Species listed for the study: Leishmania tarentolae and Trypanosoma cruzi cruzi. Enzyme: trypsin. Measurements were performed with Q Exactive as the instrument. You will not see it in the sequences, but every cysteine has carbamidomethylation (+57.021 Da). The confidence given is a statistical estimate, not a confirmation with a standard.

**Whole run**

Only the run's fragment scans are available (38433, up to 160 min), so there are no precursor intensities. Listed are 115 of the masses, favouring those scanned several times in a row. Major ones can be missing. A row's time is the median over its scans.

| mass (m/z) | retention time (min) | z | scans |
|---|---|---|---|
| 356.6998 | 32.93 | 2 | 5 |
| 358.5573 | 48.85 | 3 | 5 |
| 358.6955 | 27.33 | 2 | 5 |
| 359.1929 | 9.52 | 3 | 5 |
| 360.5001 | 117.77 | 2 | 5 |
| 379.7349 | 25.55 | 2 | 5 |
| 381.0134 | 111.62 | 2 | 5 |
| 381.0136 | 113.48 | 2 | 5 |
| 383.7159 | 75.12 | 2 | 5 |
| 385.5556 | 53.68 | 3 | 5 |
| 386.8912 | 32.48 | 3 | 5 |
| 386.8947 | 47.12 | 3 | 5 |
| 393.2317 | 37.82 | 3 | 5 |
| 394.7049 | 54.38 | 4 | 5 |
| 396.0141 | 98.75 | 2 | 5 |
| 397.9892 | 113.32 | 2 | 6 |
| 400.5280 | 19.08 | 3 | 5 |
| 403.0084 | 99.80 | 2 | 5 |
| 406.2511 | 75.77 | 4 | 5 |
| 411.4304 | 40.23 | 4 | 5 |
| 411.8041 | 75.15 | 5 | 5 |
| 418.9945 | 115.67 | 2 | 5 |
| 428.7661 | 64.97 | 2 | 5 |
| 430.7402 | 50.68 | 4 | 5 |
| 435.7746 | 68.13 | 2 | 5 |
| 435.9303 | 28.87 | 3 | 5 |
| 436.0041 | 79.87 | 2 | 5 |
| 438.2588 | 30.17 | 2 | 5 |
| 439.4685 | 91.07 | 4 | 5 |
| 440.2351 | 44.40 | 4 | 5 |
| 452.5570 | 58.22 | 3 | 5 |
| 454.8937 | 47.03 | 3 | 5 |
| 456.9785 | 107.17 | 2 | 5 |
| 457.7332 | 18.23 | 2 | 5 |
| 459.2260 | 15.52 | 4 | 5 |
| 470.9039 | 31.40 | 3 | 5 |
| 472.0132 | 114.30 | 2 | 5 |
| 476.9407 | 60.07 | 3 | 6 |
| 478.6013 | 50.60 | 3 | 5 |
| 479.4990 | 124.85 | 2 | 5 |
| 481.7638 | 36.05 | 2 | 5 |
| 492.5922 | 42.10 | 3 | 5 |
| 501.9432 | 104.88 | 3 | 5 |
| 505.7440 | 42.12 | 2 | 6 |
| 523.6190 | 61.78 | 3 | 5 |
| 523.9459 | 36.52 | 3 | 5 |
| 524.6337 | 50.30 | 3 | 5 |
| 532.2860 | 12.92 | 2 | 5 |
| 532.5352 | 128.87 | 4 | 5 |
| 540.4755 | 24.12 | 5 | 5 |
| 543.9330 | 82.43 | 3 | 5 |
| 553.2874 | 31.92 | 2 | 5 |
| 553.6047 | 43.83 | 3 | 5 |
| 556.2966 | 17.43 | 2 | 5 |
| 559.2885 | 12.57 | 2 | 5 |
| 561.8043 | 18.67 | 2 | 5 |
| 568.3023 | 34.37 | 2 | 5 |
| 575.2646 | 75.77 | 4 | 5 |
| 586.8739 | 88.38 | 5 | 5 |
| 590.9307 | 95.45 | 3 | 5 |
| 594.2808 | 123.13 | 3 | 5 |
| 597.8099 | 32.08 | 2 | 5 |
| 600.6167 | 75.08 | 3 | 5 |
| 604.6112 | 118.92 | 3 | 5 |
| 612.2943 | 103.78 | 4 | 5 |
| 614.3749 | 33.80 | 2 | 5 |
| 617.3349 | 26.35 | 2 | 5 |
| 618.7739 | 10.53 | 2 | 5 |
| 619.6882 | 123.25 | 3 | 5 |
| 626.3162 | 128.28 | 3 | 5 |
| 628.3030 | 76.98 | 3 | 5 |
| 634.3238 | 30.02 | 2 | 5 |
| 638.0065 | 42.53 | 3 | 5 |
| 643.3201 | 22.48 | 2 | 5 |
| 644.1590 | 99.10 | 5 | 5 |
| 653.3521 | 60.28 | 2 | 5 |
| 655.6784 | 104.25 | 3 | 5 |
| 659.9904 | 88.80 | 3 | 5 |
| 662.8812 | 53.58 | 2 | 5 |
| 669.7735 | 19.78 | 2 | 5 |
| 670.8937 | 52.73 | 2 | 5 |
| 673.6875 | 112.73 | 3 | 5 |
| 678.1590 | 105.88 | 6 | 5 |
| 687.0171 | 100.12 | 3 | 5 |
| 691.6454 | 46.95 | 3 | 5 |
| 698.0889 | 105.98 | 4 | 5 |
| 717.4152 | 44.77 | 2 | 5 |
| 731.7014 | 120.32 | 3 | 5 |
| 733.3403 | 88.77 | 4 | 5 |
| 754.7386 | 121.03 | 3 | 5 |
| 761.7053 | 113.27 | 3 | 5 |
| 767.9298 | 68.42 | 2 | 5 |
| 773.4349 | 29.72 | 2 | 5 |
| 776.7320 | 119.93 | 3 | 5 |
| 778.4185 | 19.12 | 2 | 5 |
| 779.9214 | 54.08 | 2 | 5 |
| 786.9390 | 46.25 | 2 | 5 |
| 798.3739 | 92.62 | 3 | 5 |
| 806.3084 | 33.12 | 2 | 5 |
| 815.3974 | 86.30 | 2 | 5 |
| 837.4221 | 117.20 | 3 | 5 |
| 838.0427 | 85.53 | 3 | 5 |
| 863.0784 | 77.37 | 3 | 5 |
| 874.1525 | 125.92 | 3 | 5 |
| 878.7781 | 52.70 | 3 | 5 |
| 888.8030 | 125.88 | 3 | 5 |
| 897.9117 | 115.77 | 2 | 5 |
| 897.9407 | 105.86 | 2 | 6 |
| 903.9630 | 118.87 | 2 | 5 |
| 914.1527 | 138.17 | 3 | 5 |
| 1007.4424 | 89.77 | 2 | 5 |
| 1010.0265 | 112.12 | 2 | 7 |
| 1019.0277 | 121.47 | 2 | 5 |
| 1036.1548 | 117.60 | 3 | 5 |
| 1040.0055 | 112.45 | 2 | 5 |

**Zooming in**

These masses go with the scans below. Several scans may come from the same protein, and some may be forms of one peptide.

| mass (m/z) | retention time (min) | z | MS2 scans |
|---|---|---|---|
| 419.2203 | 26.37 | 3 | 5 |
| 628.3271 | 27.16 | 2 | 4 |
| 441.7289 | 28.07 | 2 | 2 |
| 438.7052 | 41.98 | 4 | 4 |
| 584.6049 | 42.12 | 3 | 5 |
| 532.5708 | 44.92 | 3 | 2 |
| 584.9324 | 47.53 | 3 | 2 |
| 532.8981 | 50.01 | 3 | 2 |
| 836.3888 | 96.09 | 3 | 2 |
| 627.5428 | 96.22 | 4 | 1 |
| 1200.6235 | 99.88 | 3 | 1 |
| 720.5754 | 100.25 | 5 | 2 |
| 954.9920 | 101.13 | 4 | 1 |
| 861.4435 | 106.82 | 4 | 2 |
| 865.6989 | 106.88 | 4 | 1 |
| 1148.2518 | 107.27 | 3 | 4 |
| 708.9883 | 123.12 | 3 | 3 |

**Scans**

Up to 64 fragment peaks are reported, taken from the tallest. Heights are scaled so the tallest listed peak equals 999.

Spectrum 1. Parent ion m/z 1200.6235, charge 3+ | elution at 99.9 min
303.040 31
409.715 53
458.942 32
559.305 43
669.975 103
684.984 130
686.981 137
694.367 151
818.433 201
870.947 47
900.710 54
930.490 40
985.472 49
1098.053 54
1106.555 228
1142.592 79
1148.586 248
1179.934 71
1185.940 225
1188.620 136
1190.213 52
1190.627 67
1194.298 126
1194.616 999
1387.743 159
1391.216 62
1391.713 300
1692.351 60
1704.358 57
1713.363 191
Putative IDs:
* AIFRRPTLSETDGGSASIPVGGVAASPADTSAPMRR via the M+1 peak, 60%
Assignments:
303.040 31 ?
409.715 53 y7++
458.942 32 ?
559.305 43 y4+
669.975 103 ?
684.984 130 ?
686.981 137 ?
694.367 151 b12++
818.433 201 y7+
870.947 47 ?
900.710 54 ?
930.490 40 b18++
985.472 49 ?
1098.053 54 y24-NH3++
1106.555 228 y24++
1142.592 79 ?
1148.586 248 ?
1179.934 71 ?
1185.940 225 ?
1188.620 136 ?
1190.213 52 ?
1190.627 67 ?
1194.298 126 p-H2O+++
1194.616 999 p-NH3+++
1387.743 159 b12+
1391.216 62 b29++
1391.713 300 b29++ iso1
1692.351 60 ?
1704.358 57 b35-NH3++
1713.363 191 ?

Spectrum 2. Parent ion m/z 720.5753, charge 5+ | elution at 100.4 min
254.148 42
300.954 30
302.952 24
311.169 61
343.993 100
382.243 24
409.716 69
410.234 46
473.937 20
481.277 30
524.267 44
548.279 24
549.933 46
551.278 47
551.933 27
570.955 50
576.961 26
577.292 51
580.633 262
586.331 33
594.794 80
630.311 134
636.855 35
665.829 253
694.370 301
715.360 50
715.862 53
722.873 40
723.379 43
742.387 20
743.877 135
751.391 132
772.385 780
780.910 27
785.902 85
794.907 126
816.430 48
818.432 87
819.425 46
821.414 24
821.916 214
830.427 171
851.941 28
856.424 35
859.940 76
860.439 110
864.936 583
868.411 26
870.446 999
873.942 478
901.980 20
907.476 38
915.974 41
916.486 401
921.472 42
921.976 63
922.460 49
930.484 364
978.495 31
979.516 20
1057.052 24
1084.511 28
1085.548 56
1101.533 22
Putative IDs:
* AIFRRPTLSETDGGSASIPVGGVAASPADTSAPMRR, 99%
Assignments:
254.148 42 int(PVG)
300.954 30 ?
302.952 24 ?
311.169 61 int(PVGG)
343.993 100 ?
382.243 24 ?
409.716 69 y7++
410.234 46 ?
473.937 20 ?
481.277 30 int(PVGGVA)
524.267 44 ?
548.279 24 y17+++
549.933 46 ?
551.278 47 y10++
551.933 27 ?
570.955 50 ?
576.961 26 ?
577.292 51 ?
580.633 262 y18+++
586.331 33 b10++
594.794 80 y11++
630.311 134 y12++
636.855 35 b11++
665.829 253 y13++
694.370 301 b12++
715.360 50 y14++
715.862 53 y14++ iso1
722.873 40 b13++
723.379 43 b13++ iso1
742.387 20 b14-H2O++
743.877 135 y15++
751.391 132 b14++
772.385 780 y16++
780.910 27 ?
785.902 85 b15-H2O++
794.907 126 b15++
816.430 48 ?
818.432 87 y7+
819.425 46 ?
821.414 24 b16-H2O++
821.916 214 y17++
830.427 171 b16++
851.941 28 ?
856.424 35 ?
859.940 76 ?
860.439 110 ?
864.936 583 b17-H2O++
868.411 26 ?
870.446 999 y18++
873.942 478 b17++
901.980 20 ?
907.476 38 ?
915.974 41 ?
916.486 401 ?
921.472 42 b18-H2O++
921.976 63 b18-NH3++
922.460 49 ?
930.484 364 b18++
978.495 31 ?
979.516 20 ?
1057.052 24 b21++
1084.511 28 y10-NH3+
1085.548 56 ?
1101.533 22 y10+

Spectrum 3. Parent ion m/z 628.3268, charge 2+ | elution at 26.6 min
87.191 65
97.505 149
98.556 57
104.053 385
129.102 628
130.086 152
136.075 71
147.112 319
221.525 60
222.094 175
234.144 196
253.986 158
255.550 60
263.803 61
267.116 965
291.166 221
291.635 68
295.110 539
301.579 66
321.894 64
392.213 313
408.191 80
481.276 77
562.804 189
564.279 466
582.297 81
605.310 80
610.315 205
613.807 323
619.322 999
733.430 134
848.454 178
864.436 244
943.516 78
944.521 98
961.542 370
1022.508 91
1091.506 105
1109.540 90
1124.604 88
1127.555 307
Putative IDs:
* MYIDRGKTGSK, 99%
Assignments:
87.191 65 ?
97.505 149 ?
98.556 57 ?
104.053 385 Imm-M
129.102 628 y1-H2O+
130.086 152 y1-NH3+
136.075 71 Imm-Y
147.112 319 y1+
221.525 60 ?
222.094 175 ?
234.144 196 y2+
253.986 158 ?
255.550 60 ?
263.803 61 ?
267.116 965 a2+
291.166 221 y3+
291.635 68 ?
295.110 539 b2+
301.579 66 ?
321.894 64 ?
392.213 313 y4+
408.191 80 b3+
481.276 77 y9++
562.804 189 y10++
564.279 466 ?
582.297 81 ?
605.310 80 ?
610.315 205 ?
613.807 323 ?
619.322 999 p-H2O++
733.430 134 y7+
848.454 178 y8+
864.436 244 b7+
943.516 78 ?
944.521 98 y9-NH3+
961.542 370 y9+
1022.508 91 b9+
1091.506 105 ?
1109.540 90 b10+
1124.604 88 y10+
1127.555 307 ?

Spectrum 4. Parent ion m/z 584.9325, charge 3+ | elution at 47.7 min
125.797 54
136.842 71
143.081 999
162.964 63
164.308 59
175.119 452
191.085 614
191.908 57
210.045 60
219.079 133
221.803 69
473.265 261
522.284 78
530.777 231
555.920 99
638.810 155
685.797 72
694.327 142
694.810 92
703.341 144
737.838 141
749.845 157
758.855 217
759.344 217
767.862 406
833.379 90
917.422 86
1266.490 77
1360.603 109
Putative IDs:
* SMEETDN[Deamidated]EREISRR, 98%
Assignments:
125.797 54 ?
136.842 71 ?
143.081 999 ?
162.964 63 ?
164.308 59 ?
175.119 452 y1+
191.085 614 a2+
191.908 57 ?
210.045 60 ?
219.079 133 b2+
221.803 69 ?
473.265 261 y7++
522.284 78 ?
530.777 231 y8++
555.920 99 y13+++
638.810 155 y10++
685.797 72 ?
694.327 142 y11-H2O++
694.810 92 ?
703.341 144 y11++
737.838 141 ?
749.845 157 ?
758.855 217 y12-H2O++
759.344 217 y12-NH3++
767.862 406 y12++
833.379 90 y13++
917.422 86 ?
1266.490 77 ?
1360.603 109 ?

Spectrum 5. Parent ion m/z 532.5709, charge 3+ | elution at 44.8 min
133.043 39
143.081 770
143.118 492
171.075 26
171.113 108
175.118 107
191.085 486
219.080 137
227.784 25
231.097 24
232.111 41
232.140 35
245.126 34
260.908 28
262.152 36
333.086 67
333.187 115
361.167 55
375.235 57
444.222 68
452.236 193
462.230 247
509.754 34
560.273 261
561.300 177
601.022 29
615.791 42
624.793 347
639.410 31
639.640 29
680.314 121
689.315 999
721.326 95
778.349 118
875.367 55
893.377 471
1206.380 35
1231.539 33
Relative to scan 4, the neutral mass is about 157.08 Da lighter. Shared peaks include that scan's b2+ and y1+. Moved by the same mass, divided by the ion's charge: that scan's y8++ to 452.236 (y7++ here), y10++ to 560.273 (y9++ here), y11++ to 624.793 (y10++ here), y12++ to 689.315 (y11++ here).
Putative IDs:
* SMEETDNEREISR, 99%
Assignments:
133.043 39 ?
143.081 770 ?
143.118 492 ?
171.075 26 ?
171.113 108 ?
175.118 107 y1+
191.085 486 a2+
219.080 137 b2+
227.784 25 ?
231.097 24 int(ET)
232.111 41 ?
232.140 35 ?
245.126 34 y2-NH3+
260.908 28 ?
262.152 36 y2+
333.086 67 ?
333.187 115 ?
361.167 55 ?
375.235 57 y3+
444.222 68 ?
452.236 193 y7++
462.230 247 ?
509.754 34 y8++
560.273 261 y9++
561.300 177 ?
601.022 29 ?
615.791 42 y10-H2O++
624.793 347 y10++
639.410 31 ?
639.640 29 ?
680.314 121 y11-H2O++
689.315 999 y11++
721.326 95 ?
778.349 118 ?
875.367 55 ?
893.377 471 ?
1206.380 35 ?
1231.539 33 ?

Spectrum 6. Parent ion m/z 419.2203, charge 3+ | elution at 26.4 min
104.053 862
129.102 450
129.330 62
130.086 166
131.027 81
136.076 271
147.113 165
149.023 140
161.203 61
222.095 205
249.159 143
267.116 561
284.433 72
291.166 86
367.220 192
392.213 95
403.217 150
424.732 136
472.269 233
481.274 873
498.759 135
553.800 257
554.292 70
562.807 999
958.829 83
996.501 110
Same neutral mass as scan 3, in a different charge state and at about the same time. The peaks in common include that scan's y1+, y3+, y4+, y9++ and y10++.
Putative IDs:
* MYIDRGKTGSK, 99%
Assignments:
104.053 862 Imm-M
129.102 450 y1-H2O+
129.330 62 ?
130.086 166 y1-NH3+
131.027 81 ?
136.076 271 Imm-Y
147.113 165 y1+
149.023 140 ?
161.203 61 ?
222.095 205 ?
249.159 143 ?
267.116 561 a2+
284.433 72 ?
291.166 86 y3+
367.220 192 y7++
392.213 95 y4+
403.217 150 ?
424.732 136 y8++
472.269 233 y9-H2O++
481.274 873 y9++
498.759 135 ?
553.800 257 y10-H2O++
554.292 70 y10-NH3++
562.807 999 y10++
958.829 83 ?
996.501 110 ?

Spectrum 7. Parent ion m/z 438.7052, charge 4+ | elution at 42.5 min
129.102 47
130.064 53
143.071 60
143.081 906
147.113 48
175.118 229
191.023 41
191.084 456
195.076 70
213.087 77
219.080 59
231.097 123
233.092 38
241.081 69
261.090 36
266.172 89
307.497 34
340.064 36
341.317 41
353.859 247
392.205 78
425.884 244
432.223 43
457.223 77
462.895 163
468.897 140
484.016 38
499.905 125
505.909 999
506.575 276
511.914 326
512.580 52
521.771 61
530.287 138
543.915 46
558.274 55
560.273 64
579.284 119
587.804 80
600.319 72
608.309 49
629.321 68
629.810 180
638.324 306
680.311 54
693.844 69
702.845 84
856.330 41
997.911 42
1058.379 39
Against scan 4, this peptide measures about 0.98 Da lighter. Recurring here: that scan's b2+ and y1+. Moved by the same mass, divided by the ion's charge: that scan's y8++ to 530.287, y10++ to 638.324, y11++ to 702.845.
Putative IDs:
* SMEETDNEREISRR, 99%
Assignments:
129.102 47 ?
130.064 53 ?
143.071 60 ?
143.081 906 ?
147.113 48 ?
175.118 229 y1+
191.023 41 ?
191.084 456 a2+
195.076 70 ?
213.087 77 int(ET-H2O)
219.080 59 b2+
231.097 123 int(ET)
233.092 38 ?
241.081 69 ?
261.090 36 int(ME)
266.172 89 y4++
307.497 34 ?
340.064 36 ?
341.317 41 ?
353.859 247 y8+++
392.205 78 y9+++
425.884 244 y10+++
432.223 43 ?
457.223 77 ?
462.895 163 ?
468.897 140 y11+++
484.016 38 ?
499.905 125 ?
505.909 999 ?
506.575 276 ?
511.914 326 y12+++
512.580 52 ?
521.771 61 y8-NH3++
530.287 138 y8++
543.915 46 ?
558.274 55 ?
560.273 64 ?
579.284 119 y9-NH3++
587.804 80 y9++
600.319 72 ?
608.309 49 ?
629.321 68 y10-H2O++
629.810 180 y10-NH3++
638.324 306 y10++
680.311 54 ?
693.844 69 y11-H2O++
702.845 84 y11++
856.330 41 ?
997.911 42 ?
1058.379 39 ?

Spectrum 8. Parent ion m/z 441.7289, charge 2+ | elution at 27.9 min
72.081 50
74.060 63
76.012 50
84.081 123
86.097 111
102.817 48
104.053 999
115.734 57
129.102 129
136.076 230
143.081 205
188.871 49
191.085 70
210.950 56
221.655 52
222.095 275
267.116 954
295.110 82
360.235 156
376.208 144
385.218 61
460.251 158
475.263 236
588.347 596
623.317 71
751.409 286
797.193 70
Against scan 3, the neutral mass is about 373.20 Da lighter. The peaks in common include that scan's b2+. Moved by the same mass, divided by the ion's charge: scan 3's y7+ to 360.235 (y3+ here), y8+ to 475.263 (y4+ here), y9+ to 588.347 (y5+ here), y10+ to 751.409 (y6+ here), y10++ to 376.208 (y6++ here).
Putative IDs:
* MYIDRGK, 98%
Assignments:
72.081 50 ?
74.060 63 ?
76.012 50 ?
84.081 123 Imm-K-NH3
86.097 111 Imm-L/I
102.817 48 ?
104.053 999 Imm-M
115.734 57 ?
129.102 129 y1-H2O+
136.076 230 Imm-Y
143.081 205 ?
188.871 49 ?
191.085 70 ?
210.950 56 ?
221.655 52 ?
222.095 275 ?
267.116 954 a2+
295.110 82 b2+
360.235 156 y3+
376.208 144 y6++
385.218 61 int(IDR)
460.251 158 ?
475.263 236 y4+
588.347 596 y5+
623.317 71 ?
751.409 286 y6+
797.193 70 ?

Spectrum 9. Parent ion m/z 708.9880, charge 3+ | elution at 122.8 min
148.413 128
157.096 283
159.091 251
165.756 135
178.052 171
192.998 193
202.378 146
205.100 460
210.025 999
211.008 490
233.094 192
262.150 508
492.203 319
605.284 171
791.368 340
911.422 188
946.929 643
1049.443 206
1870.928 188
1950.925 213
Putative IDs:
* TMASAREESLEEWIDDSR, 90%
Assignments:
148.413 128 ?
157.096 283 ?
159.091 251 Imm-W
165.756 135 ?
178.052 171 ?
192.998 193 ?
202.378 146 ?
205.100 460 a2+
210.025 999 ?
211.008 490 ?
233.094 192 b2+
262.150 508 y2+
492.203 319 y4+
605.284 171 y5+
791.368 340 y6+
911.422 188 y15++
946.929 643 y16++
1049.443 206 y8+
1870.928 188 ?
1950.925 213 ?

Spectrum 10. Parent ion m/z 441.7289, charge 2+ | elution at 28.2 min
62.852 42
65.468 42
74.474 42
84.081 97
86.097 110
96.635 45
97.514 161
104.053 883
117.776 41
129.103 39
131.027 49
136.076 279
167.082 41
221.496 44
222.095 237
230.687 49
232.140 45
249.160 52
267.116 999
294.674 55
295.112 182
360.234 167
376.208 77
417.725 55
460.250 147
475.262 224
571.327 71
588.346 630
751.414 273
Same precursor as scan 8 and at about the same time. The peaks in common include that scan's b2+, y3+, y4+, y5+, y6+ and y6++.
Putative IDs:
* MYIDRGK, 95%
Assignments:
62.852 42 ?
65.468 42 ?
74.474 42 ?
84.081 97 Imm-K-NH3
86.097 110 Imm-L/I
96.635 45 ?
97.514 161 ?
104.053 883 Imm-M
117.776 41 ?
129.103 39 y1-H2O+
131.027 49 ?
136.076 279 Imm-Y
167.082 41 ?
221.496 44 ?
222.095 237 ?
230.687 49 ?
232.140 45 ?
249.160 52 ?
267.116 999 a2+
294.674 55 y5++
295.112 182 b2+
360.234 167 y3+
376.208 77 y6++
417.725 55 ?
460.250 147 ?
475.262 224 y4+
571.327 71 ?
588.346 630 y5+
751.414 273 y6+

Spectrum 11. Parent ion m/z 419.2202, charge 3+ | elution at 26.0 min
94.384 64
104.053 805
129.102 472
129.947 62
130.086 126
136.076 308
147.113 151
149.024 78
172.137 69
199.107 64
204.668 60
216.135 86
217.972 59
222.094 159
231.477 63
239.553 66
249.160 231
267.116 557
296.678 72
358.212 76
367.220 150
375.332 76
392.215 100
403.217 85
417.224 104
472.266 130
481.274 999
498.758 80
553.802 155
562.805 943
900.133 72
Same neutral mass as scan 3, at another charge. Shared peaks include scan 3's y1+, y4+, y9++ and y10++.
Putative IDs:
* MYIDRGKTGSK, 99%
Assignments:
94.384 64 ?
104.053 805 Imm-M
129.102 472 y1-H2O+
129.947 62 ?
130.086 126 y1-NH3+
136.076 308 Imm-Y
147.113 151 y1+
149.024 78 ?
172.137 69 ?
199.107 64 ?
204.668 60 ?
216.135 86 y2-H2O+
217.972 59 ?
222.094 159 ?
231.477 63 ?
239.553 66 ?
249.160 231 ?
267.116 557 a2+
296.678 72 ?
358.212 76 y7-H2O++
367.220 150 y7++
375.332 76 ?
392.215 100 y4+
403.217 85 ?
417.224 104 ?
472.266 130 y9-H2O++
481.274 999 y9++
498.758 80 ?
553.802 155 y10-H2O++
562.805 943 y10++
900.133 72 ?

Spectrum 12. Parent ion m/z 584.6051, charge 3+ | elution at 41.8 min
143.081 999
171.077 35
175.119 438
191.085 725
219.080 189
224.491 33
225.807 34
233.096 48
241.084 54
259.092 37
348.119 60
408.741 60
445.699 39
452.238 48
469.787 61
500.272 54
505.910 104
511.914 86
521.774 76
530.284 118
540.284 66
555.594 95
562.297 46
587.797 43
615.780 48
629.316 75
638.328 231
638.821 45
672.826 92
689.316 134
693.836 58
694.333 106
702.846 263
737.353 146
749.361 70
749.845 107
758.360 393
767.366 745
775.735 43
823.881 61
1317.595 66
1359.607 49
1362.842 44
Same neutral mass as scan 7, in a different charge state. The peaks in common include that scan's b2+, y1+, y8++, y9++, y10++, y11++ and y12+++.
Putative IDs:
* SMEETDNEREISRR, 99%
Assignments:
143.081 999 ?
171.077 35 ?
175.119 438 y1+
191.085 725 a2+
219.080 189 b2+
224.491 33 ?
225.807 34 ?
233.096 48 ?
241.084 54 int(EE-H2O)
259.092 37 int(EE)
348.119 60 b3+
408.741 60 y6++
445.699 39 ?
452.238 48 ?
469.787 61 ?
500.272 54 ?
505.910 104 ?
511.914 86 y12+++
521.774 76 y8-NH3++
530.284 118 y8++
540.284 66 ?
555.594 95 y13+++
562.297 46 ?
587.797 43 y9++
615.780 48 ?
629.316 75 y10-H2O++
638.328 231 y10++
638.821 45 ?
672.826 92 ?
689.316 134 ?
693.836 58 y11-H2O++
694.333 106 y11-NH3++
702.846 263 y11++
737.353 146 ?
749.361 70 ?
749.845 107 ?
758.360 393 y12-H2O++
767.366 745 y12++
775.735 43 ?
823.881 61 y13-H2O++
1317.595 66 ?
1359.607 49 ?
1362.842 44 ?

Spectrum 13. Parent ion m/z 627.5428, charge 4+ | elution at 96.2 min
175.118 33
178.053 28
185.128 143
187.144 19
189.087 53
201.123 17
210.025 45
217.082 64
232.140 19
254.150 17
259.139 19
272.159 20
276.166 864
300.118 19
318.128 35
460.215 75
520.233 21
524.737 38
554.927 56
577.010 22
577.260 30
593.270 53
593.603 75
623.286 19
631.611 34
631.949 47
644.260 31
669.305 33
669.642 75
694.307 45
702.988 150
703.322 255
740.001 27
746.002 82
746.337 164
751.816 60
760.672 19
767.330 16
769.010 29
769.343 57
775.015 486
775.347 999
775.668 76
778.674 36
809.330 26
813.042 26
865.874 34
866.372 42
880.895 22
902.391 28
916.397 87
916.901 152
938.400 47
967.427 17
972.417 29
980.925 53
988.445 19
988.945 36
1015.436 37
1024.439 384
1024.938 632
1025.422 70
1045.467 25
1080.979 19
Putative IDs:
* ALSETIDDISREEEQRDEDTR, 99%
Assignments:
175.118 33 y1+
178.053 28 ?
185.128 143 b2+
187.144 19 ?
189.087 53 int(SE-CO)
201.123 17 int(LS)
210.025 45 ?
217.082 64 int(SE)
232.140 19 ?
254.150 17 b3-H2O+
259.139 19 y2-NH3+
272.159 20 b3+
276.166 864 y2+
300.118 19 int(SET-H2O)
318.128 35 int(SET)
460.215 75 y7++
520.233 21 y4+
524.737 38 y8++
554.927 56 y13+++
577.010 22 ?
577.260 30 ?
593.270 53 y14+++
593.603 75 y14+++ iso1
623.286 19 p-NH3++++
631.611 34 y15+++
631.949 47 y15+++ iso1
644.260 31 ?
669.305 33 y16+++
669.642 75 y16+++ iso1
694.307 45 ?
702.988 150 y17+++
703.322 255 y17+++ iso1
740.001 27 ?
746.002 82 y18+++
746.337 164 y18+++ iso1
751.816 60 ?
760.672 19 ?
767.330 16 ?
769.010 29 ?
769.343 57 ?
775.015 486 y19+++
775.347 999 y12++
775.668 76 ?
778.674 36 ?
809.330 26 ?
813.042 26 ?
865.874 34 ?
866.372 42 ?
880.895 22 ?
902.391 28 y7-NH3+
916.397 87 ?
916.901 152 ?
938.400 47 y15-NH3++
967.427 17 ?
972.417 29 ?
980.925 53 ?
988.445 19 ?
988.945 36 ?
1015.436 37 ?
1024.439 384 ?
1024.938 632 ?
1025.422 70 ?
1045.467 25 y17-NH3++
1080.979 19 ?

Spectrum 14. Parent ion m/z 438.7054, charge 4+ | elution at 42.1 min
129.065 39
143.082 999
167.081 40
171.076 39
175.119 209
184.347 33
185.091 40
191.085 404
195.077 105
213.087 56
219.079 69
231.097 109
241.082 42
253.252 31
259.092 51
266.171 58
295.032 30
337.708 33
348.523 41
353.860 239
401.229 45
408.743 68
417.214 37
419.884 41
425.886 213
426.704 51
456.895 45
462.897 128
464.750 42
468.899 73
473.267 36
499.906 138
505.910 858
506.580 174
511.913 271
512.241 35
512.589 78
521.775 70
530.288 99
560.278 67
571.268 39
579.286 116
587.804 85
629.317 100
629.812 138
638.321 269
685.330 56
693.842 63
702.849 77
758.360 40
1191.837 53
Same precursor as scan 7 and at about the same time. The peaks in common include that scan's y8++, y8+++, y9++, y10++, y10+++, y11++, y11+++ and y12+++.
Putative IDs:
* SMEETDNEREISRR, 99%
Assignments:
129.065 39 ?
143.082 999 ?
167.081 40 ?
171.076 39 ?
175.119 209 y1+
184.347 33 ?
185.091 40 ?
191.085 404 a2+
195.077 105 ?
213.087 56 int(ET-H2O)
219.079 69 b2+
231.097 109 int(ET)
241.082 42 int(EE-H2O)
253.252 31 ?
259.092 51 int(EE)
266.171 58 y4++
295.032 30 ?
337.708 33 ?
348.523 41 ?
353.860 239 y8+++
401.229 45 y3-NH3+
408.743 68 y6++
417.214 37 ?
419.884 41 ?
425.886 213 y10+++
426.704 51 ?
456.895 45 ?
462.897 128 ?
464.750 42 y7-NH3++
468.899 73 y11+++
473.267 36 y7++
499.906 138 ?
505.910 858 ?
506.580 174 ?
511.913 271 y12+++
512.241 35 ?
512.589 78 ?
521.775 70 y8-NH3++
530.288 99 y8++
560.278 67 ?
571.268 39 ?
579.286 116 y9-NH3++
587.804 85 y9++
629.317 100 y10-H2O++
629.812 138 y10-NH3++
638.321 269 y10++
685.330 56 ?
693.842 63 y11-H2O++
702.849 77 y11++
758.360 40 y12-H2O++
1191.837 53 ?

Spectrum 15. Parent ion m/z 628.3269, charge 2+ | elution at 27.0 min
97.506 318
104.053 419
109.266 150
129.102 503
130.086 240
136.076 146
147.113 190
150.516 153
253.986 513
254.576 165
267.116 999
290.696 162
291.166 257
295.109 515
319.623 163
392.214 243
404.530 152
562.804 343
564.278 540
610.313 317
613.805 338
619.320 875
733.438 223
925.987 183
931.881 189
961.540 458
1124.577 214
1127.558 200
The same neutral mass as scan 6, in a different charge state. The peaks in common include scan 6's y1+, y3+, y4+ and y10++.
Putative IDs:
* MYIDRGKTGSK, 99%
Assignments:
97.506 318 ?
104.053 419 Imm-M
109.266 150 ?
129.102 503 y1-H2O+
130.086 240 y1-NH3+
136.076 146 Imm-Y
147.113 190 y1+
150.516 153 ?
253.986 513 ?
254.576 165 ?
267.116 999 a2+
290.696 162 ?
291.166 257 y3+
295.109 515 b2+
319.623 163 ?
392.214 243 y4+
404.530 152 ?
562.804 343 y10++
564.278 540 ?
610.313 317 ?
613.805 338 ?
619.320 875 p-H2O++
733.438 223 y7+
925.987 183 ?
931.881 189 ?
961.540 458 y9+
1124.577 214 ?
1127.558 200 ?

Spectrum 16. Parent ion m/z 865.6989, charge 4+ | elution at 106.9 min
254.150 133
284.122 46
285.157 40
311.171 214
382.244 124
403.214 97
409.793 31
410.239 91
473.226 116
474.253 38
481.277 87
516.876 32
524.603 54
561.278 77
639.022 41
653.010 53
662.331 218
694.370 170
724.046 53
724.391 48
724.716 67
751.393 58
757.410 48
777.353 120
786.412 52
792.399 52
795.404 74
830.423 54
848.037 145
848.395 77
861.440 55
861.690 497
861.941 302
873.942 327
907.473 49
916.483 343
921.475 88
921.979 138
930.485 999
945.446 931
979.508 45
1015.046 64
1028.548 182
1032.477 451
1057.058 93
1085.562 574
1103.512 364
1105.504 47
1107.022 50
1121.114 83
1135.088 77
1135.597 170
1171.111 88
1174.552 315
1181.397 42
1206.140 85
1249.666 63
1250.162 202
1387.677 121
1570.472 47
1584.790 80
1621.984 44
Putative IDs:
* AIFRRPTLSETDGGSASIP[Oxidation]VGGVAASPADTSAPMR via the M+1 peak, 85%
Assignments:
254.150 133 ?
284.122 46 int(PAD)
285.157 40 int(GGVA)
311.171 214 ?
382.244 124 ?
403.214 97 y3+
409.793 31 ?
410.239 91 ?
473.226 116 y9++
474.253 38 y4+
481.277 87 ?
516.876 32 ?
524.603 54 ?
561.278 77 y5+
639.022 41 ?
653.010 53 ?
662.331 218 y6+
694.370 170 b12++
724.046 53 ?
724.391 48 ?
724.716 67 ?
751.393 58 b14++
757.410 48 ?
777.353 120 y7+
786.412 52 ?
792.399 52 ?
795.404 74 ?
830.423 54 b16++
848.037 145 ?
848.395 77 y8+
861.440 55 ?
861.690 497 ?
861.941 302 ?
873.942 327 b17++
907.473 49 ?
916.483 343 ?
921.475 88 b18-H2O++
921.979 138 b18-NH3++
930.485 999 b18++
945.446 931 y9+
979.508 45 ?
1015.046 64 ?
1028.548 182 ?
1032.477 451 y10+
1057.058 93 ?
1085.562 574 ?
1103.512 364 y11+
1105.504 47 ?
1107.022 50 ?
1121.114 83 ?
1135.088 77 ?
1135.597 170 ?
1171.111 88 ?
1174.552 315 y12+
1181.397 42 ?
1206.140 85 ?
1249.666 63 ?
1250.162 202 ?
1387.677 121 y15+
1570.472 47 ?
1584.790 80 ?
1621.984 44 ?

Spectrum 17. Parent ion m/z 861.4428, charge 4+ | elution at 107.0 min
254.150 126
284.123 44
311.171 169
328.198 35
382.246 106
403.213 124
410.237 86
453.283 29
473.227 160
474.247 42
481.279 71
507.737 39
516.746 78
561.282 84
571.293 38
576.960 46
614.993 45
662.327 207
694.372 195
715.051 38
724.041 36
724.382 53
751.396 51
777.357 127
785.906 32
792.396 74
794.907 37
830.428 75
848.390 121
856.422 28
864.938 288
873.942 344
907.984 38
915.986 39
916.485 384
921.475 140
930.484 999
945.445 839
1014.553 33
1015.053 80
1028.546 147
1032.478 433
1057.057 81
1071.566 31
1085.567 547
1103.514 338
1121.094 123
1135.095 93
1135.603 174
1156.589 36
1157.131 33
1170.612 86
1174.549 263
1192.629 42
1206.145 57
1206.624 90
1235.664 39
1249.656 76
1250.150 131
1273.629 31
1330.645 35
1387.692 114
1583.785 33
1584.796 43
Against scan 2, the neutral mass is about 156.10 Da lighter. Recurring here: that scan's b12++, b14++, b15++, b16++, b17++, b18++ and b21++. Shifted by that mass, divided by the ion's charge: scan 2's y7+ to 662.327 (y6+ here), y10+ to 945.445 (y9+ here), y10++ to 473.227 (y9++ here), y11++ to 516.746 (y10++ here), y18++ to 792.396 (y17++ here).
Putative IDs:
* AIFRRPTLSETDGGSASIPVGGVAASPADTSAPMR, 99%
Assignments:
254.150 126 int(PVG)
284.123 44 int(PAD)
311.171 169 int(PVGG)
328.198 35 ?
382.246 106 ?
403.213 124 y3+
410.237 86 int(PVGGV)
453.283 29 ?
473.227 160 y9++
474.247 42 y4+
481.279 71 int(PVGGVA)
507.737 39 y10-H2O++
516.746 78 y10++
561.282 84 y5+
571.293 38 ?
576.960 46 ?
614.993 45 ?
662.327 207 y6+
694.372 195 b12++
715.051 38 ?
724.041 36 b22+++
724.382 53 b22+++ iso1
751.396 51 b14++
777.357 127 y7+
785.906 32 b15-H2O++
792.396 74 y17++
794.907 37 b15++
830.428 75 b16++
848.390 121 y8+
856.422 28 ?
864.938 288 b17-H2O++
873.942 344 b17++
907.984 38 ?
915.986 39 ?
916.485 384 ?
921.475 140 b18-H2O++
930.484 999 b18++
945.445 839 y9+
1014.553 33 ?
1015.053 80 ?
1028.546 147 b20++
1032.478 433 y10+
1057.057 81 b21++
1071.566 31 ?
1085.567 547 b22++
1103.514 338 y11+
1121.094 123 ?
1135.095 93 b23++
1135.603 174 b23++ iso1
1156.589 36 ?
1157.131 33 ?
1170.612 86 b24++
1174.549 263 y12+
1192.629 42 ?
1206.145 57 b25++
1206.624 90 ?
1235.664 39 ?
1249.656 76 b26++
1250.150 131 b26++ iso1
1273.629 31 y13+
1330.645 35 y14+
1387.692 114 ?
1583.785 33 y17+
1584.796 43 y17+ iso1

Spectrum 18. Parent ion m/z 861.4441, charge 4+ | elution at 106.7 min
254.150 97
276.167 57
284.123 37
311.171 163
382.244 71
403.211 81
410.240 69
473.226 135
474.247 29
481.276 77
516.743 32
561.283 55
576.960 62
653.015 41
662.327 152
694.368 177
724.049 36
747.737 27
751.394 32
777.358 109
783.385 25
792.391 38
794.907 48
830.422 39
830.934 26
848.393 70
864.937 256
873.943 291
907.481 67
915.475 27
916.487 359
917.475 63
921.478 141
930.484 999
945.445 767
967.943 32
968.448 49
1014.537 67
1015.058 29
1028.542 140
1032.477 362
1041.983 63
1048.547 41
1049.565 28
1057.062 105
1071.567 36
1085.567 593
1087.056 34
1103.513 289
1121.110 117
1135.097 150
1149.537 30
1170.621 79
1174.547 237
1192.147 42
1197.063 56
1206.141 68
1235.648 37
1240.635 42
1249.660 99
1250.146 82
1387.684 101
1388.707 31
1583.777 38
The same precursor as scan 17 and at about the same time. The peaks in common include that scan's y9+, y9++, y10+, y10++, y11+, y12+, y17+ and y17++.
Putative IDs:
* AIFRRPTLSETDGGSASIPVGGVAASPADTSAPMR, 99%
Assignments:
254.150 97 int(PVG)
276.167 57 ?
284.123 37 int(PAD)
311.171 163 int(PVGG)
382.244 71 ?
403.211 81 y3+
410.240 69 int(PVGGV)
473.226 135 y9++
474.247 29 y4+
481.276 77 int(PVGGVA)
516.743 32 y10++
561.283 55 y5+
576.960 62 ?
653.015 41 b19+++
662.327 152 y6+
694.368 177 b12++
724.049 36 b22+++
747.737 27 ?
751.394 32 b14++
777.358 109 y7+
783.385 25 y17-H2O++
792.391 38 y17++
794.907 48 b15++
830.422 39 b16++
830.934 26 ?
848.393 70 y8+
864.937 256 b17-H2O++
873.943 291 b17++
907.481 67 ?
915.475 27 ?
916.487 359 ?
917.475 63 ?
921.478 141 b18-H2O++
930.484 999 b18++
945.445 767 y9+
967.943 32 ?
968.448 49 ?
1014.537 67 ?
1015.058 29 ?
1028.542 140 b20++
1032.477 362 y10+
1041.983 63 ?
1048.547 41 b21-NH3++
1049.565 28 ?
1057.062 105 b21++
1071.567 36 ?
1085.567 593 b22++
1087.056 34 ?
1103.513 289 y11+
1121.110 117 ?
1135.097 150 b23++
1149.537 30 ?
1170.621 79 b24++
1174.547 237 y12+
1192.147 42 ?
1197.063 56 ?
1206.141 68 b25++
1235.648 37 ?
1240.635 42 b26-H2O++
1249.660 99 b26++
1250.146 82 ?
1387.684 101 y15+
1388.707 31 ?
1583.777 38 y17+

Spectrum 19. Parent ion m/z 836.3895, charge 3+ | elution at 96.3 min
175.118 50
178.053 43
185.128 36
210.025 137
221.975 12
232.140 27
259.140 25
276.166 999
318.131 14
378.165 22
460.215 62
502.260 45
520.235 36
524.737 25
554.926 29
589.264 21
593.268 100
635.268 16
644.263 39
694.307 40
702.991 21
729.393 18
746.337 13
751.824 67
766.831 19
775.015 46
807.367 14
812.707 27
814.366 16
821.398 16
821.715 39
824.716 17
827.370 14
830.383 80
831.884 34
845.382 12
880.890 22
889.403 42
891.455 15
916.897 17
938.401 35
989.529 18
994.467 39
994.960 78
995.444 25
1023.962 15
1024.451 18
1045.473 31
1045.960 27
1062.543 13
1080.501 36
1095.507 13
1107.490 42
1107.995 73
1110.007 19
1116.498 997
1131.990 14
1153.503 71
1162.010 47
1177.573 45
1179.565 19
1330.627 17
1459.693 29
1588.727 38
The same neutral mass as scan 13, in a different charge state and at about the same time. Shared peaks include scan 13's b2+, y1+, y2+, y4+, y7++, y8++ and y19+++.
Putative IDs:
* ALSETIDDISREEEQRDEDTR, 99%
Assignments:
175.118 50 y1+
178.053 43 ?
185.128 36 b2+
210.025 137 ?
221.975 12 ?
232.140 27 ?
259.140 25 y2-NH3+
276.166 999 y2+
318.131 14 y5++
378.165 22 ?
460.215 62 y7++
502.260 45 b5+
520.235 36 y4+
524.737 25 y8++
554.926 29 ?
589.264 21 y9++
593.268 100 ?
635.268 16 y5+
644.263 39 ?
694.307 40 ?
702.991 21 ?
729.393 18 ?
746.337 13 ?
751.824 67 ?
766.831 19 y12-NH3++
775.015 46 y19+++
807.367 14 ?
812.707 27 y20+++
814.366 16 ?
821.398 16 ?
821.715 39 ?
824.716 17 ?
827.370 14 b8-H2O+
830.383 80 p-H2O+++
831.884 34 y13++
845.382 12 b8+
880.890 22 y14-NH3++
889.403 42 y14++
891.455 15 ?
916.897 17 ?
938.401 35 y15-NH3++
989.529 18 ?
994.467 39 b17++
994.960 78 y16-NH3++
995.444 25 ?
1023.962 15 ?
1024.451 18 ?
1045.473 31 y17-NH3++
1045.960 27 ?
1062.543 13 ?
1080.501 36 ?
1095.507 13 ?
1107.490 42 b19-H2O++
1107.995 73 b19-NH3++
1110.007 19 y18-NH3++
1116.498 997 b19++
1131.990 14 ?
1153.503 71 y19-NH3++
1162.010 47 y19++
1177.573 45 ?
1179.565 19 ?
1330.627 17 b12+
1459.693 29 b13+
1588.727 38 b14+

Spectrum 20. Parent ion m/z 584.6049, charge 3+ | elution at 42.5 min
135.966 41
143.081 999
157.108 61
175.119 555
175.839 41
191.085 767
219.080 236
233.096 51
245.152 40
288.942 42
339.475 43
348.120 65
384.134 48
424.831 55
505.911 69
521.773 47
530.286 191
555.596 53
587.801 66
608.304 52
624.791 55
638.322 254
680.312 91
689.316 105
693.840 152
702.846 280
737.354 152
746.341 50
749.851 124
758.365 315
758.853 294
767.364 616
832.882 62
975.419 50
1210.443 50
Same neutral mass as scan 14, at another charge and at about the same time. Shared peaks include scan 14's b2+, y1+, y8++, y9++, y10++ and y11++.
Putative IDs:
* SMEETDNEREISRR, 99%
Assignments:
135.966 41 ?
143.081 999 ?
157.108 61 y1-H2O+
175.119 555 y1+
175.839 41 ?
191.085 767 a2+
219.080 236 b2+
233.096 51 ?
245.152 40 ?
288.942 42 ?
339.475 43 ?
348.120 65 b3+
384.134 48 ?
424.831 55 ?
505.911 69 ?
521.773 47 y8-NH3++
530.286 191 y8++
555.596 53 y13+++
587.801 66 y9++
608.304 52 ?
624.791 55 ?
638.322 254 y10++
680.312 91 ?
689.316 105 ?
693.840 152 y11-H2O++
702.846 280 y11++
737.354 152 ?
746.341 50 ?
749.851 124 ?
758.365 315 y12-H2O++
758.853 294 y12-NH3++
767.364 616 y12++
832.882 62 y13++
975.419 50 ?
1210.443 50 ?

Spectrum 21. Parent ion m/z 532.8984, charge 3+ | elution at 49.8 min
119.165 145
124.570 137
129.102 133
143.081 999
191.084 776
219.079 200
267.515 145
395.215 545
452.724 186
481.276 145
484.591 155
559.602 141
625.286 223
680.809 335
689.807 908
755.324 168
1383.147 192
Relative to scan 5, the neutral mass is about 0.98 Da heavier. Recurring here: scan 5's b2+. Shifted by that mass, divided by the ion's charge: that scan's y7++ to 452.724, y10++ to 625.286, y11++ to 689.807.
Putative IDs:
* SMEETDN[Deamidated]EREISR, 90%
Assignments:
119.165 145 ?
124.570 137 ?
129.102 133 ?
143.081 999 ?
191.084 776 a2+
219.079 200 b2+
267.515 145 ?
395.215 545 y6++
452.724 186 y7++
481.276 145 ?
484.591 155 ?
559.602 141 ?
625.286 223 y10++
680.809 335 y11-H2O++
689.807 908 y11++
755.324 168 y12++
1383.147 192 ?

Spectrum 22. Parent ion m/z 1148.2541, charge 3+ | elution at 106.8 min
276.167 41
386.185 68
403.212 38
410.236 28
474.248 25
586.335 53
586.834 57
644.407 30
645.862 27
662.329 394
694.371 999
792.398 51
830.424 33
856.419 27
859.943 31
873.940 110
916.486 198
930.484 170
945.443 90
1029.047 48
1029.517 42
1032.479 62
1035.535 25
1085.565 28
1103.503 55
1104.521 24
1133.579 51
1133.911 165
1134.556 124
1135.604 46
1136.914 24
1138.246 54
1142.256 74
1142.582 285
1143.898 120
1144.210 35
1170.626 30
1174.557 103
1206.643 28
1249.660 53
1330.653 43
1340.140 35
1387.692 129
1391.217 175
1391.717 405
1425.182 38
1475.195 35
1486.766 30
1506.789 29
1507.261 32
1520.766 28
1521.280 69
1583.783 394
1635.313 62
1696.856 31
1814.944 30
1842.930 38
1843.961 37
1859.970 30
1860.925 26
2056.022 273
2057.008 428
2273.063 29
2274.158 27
The same neutral mass as scan 17, in a different charge state and at about the same time. Shared peaks include scan 17's y6+, y9+, y10+, y11+, y12+, y14+, y17+ and y17++.
Putative IDs:
* AIFRRPTLSETDGGSASIPVGGVAASPADTSAPMR, 90%
Assignments:
276.167 41 ?
386.185 68 y3-NH3+
403.212 38 y3+
410.236 28 ?
474.248 25 y4+
586.335 53 b10++
586.834 57 b10++ iso1
644.407 30 b5+
645.862 27 ?
662.329 394 y6+
694.371 999 b12++
792.398 51 y17++
830.424 33 b16++
856.419 27 ?
859.943 31 ?
873.940 110 b17++
916.486 198 ?
930.484 170 b18++
945.443 90 y9+
1029.047 48 ?
1029.517 42 ?
1032.479 62 y10+
1035.535 25 ?
1085.565 28 b22++
1103.503 55 y11+
1104.521 24 ?
1133.579 51 ?
1133.911 165 ?
1134.556 124 ?
1135.604 46 ?
1136.914 24 ?
1138.246 54 ?
1142.256 74 p-H2O+++
1142.582 285 p-NH3+++
1143.898 120 ?
1144.210 35 ?
1170.626 30 b24++
1174.557 103 y12+
1206.643 28 ?
1249.660 53 b26++
1330.653 43 y14+
1340.140 35 ?
1387.692 129 ?
1391.217 175 b29++
1391.717 405 b29++ iso1
1425.182 38 ?
1475.195 35 ?
1486.766 30 ?
1506.789 29 ?
1507.261 32 ?
1520.766 28 b32++
1521.280 69 b32++ iso1
1583.783 394 y17+
1635.313 62 ?
1696.856 31 y18+
1814.944 30 ?
1842.930 38 b18-NH3+
1843.961 37 ?
1859.970 30 b18+
1860.925 26 ?
2056.022 273 y23+
2057.008 428 ?
2273.063 29 ?
2274.158 27 ?

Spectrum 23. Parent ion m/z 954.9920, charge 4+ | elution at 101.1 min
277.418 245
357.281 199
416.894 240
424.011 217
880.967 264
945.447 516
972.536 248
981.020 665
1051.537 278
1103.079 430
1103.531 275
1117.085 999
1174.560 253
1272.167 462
Putative IDs:
* TGSKAIFRRPTLSETDGGSASIPVGGVAASPADTSAPMR via the M+1 peak, 60%
Assignments:
277.418 245 ?
357.281 199 ?
416.894 240 ?
424.011 217 ?
880.967 264 b16++
945.447 516 y9+
972.536 248 ?
981.020 665 ?
1051.537 278 b21-H2O++
1103.079 430 ?
1103.531 275 y11+
1117.085 999 b22++
1174.560 253 y12+
1272.167 462 b26++

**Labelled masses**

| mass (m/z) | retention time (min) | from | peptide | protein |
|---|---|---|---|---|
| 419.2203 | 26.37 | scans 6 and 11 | MYIDRGKTGSK | Uncharacterized protein (A0A7J6YFR7) |
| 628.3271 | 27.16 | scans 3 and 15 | MYIDRGKTGSK | Uncharacterized protein (A0A7J6YFR7) |
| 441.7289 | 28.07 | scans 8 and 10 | MYIDRGK | Uncharacterized protein (A0A7J6YFR7) |
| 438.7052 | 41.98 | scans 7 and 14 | SMEETDNEREISRR | Uncharacterized protein (A0A7J6YFR7) |
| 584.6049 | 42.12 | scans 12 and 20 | SMEETDNEREISRR | Uncharacterized protein (A0A7J6YFR7) |
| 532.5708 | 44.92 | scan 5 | SMEETDNEREISR | Uncharacterized protein (A0A7J6YFR7) |
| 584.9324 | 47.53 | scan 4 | SMEETDN[Deamidated]EREISRR | Uncharacterized protein (A0A7J6YFR7) |
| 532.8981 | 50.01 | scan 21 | SMEETDN[Deamidated]EREISR | Uncharacterized protein (A0A7J6YFR7) |
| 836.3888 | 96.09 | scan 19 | ALSETIDDISREEEQRDEDTR | Uncharacterized protein (A0A7J6YFR7) |
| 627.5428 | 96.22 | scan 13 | ALSETIDDISREEEQRDEDTR | Uncharacterized protein (A0A7J6YFR7) |
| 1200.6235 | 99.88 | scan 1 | AIFRRPTLSETDGGSASIPVGGVAASPADTSAPMRR via the M+1 peak (uncertain) | Uncharacterized protein (A0A7J6YFR7), if the peptide is right |
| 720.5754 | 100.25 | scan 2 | AIFRRPTLSETDGGSASIPVGGVAASPADTSAPMRR | Uncharacterized protein (A0A7J6YFR7) |
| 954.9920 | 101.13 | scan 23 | TGSKAIFRRPTLSETDGGSASIPVGGVAASPADTSAPMR via the M+1 peak (uncertain) | Uncharacterized protein (A0A7J6YFR7), if the peptide is right |
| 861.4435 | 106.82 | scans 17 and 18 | AIFRRPTLSETDGGSASIPVGGVAASPADTSAPMR | Uncharacterized protein (A0A7J6YFR7) |
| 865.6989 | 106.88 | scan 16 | AIFRRPTLSETDGGSASIP[Oxidation]VGGVAASPADTSAPMR via the M+1 peak | Uncharacterized protein (A0A7J6YFR7) |
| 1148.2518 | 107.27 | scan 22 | AIFRRPTLSETDGGSASIPVGGVAASPADTSAPMR | Uncharacterized protein (A0A7J6YFR7) |
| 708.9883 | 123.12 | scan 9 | TMASAREESLEEWIDDSR | Uncharacterized protein (A0A7J6YFR7) |

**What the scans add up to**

- Scans 2, 3, 4, 5, 6, 7, 8, 9, 10, 11, 12, 13, 14, 15, 16, 17, 18, 19, 20, 21 and 22: 8 peptides of Uncharacterized protein (ECC02_001355, A0A7J6YFR7, Trypanosoma cruzi). These scans cover residues 233-271 and 275-335 of its 442 residues. Scans 1 and 23 may belong here too.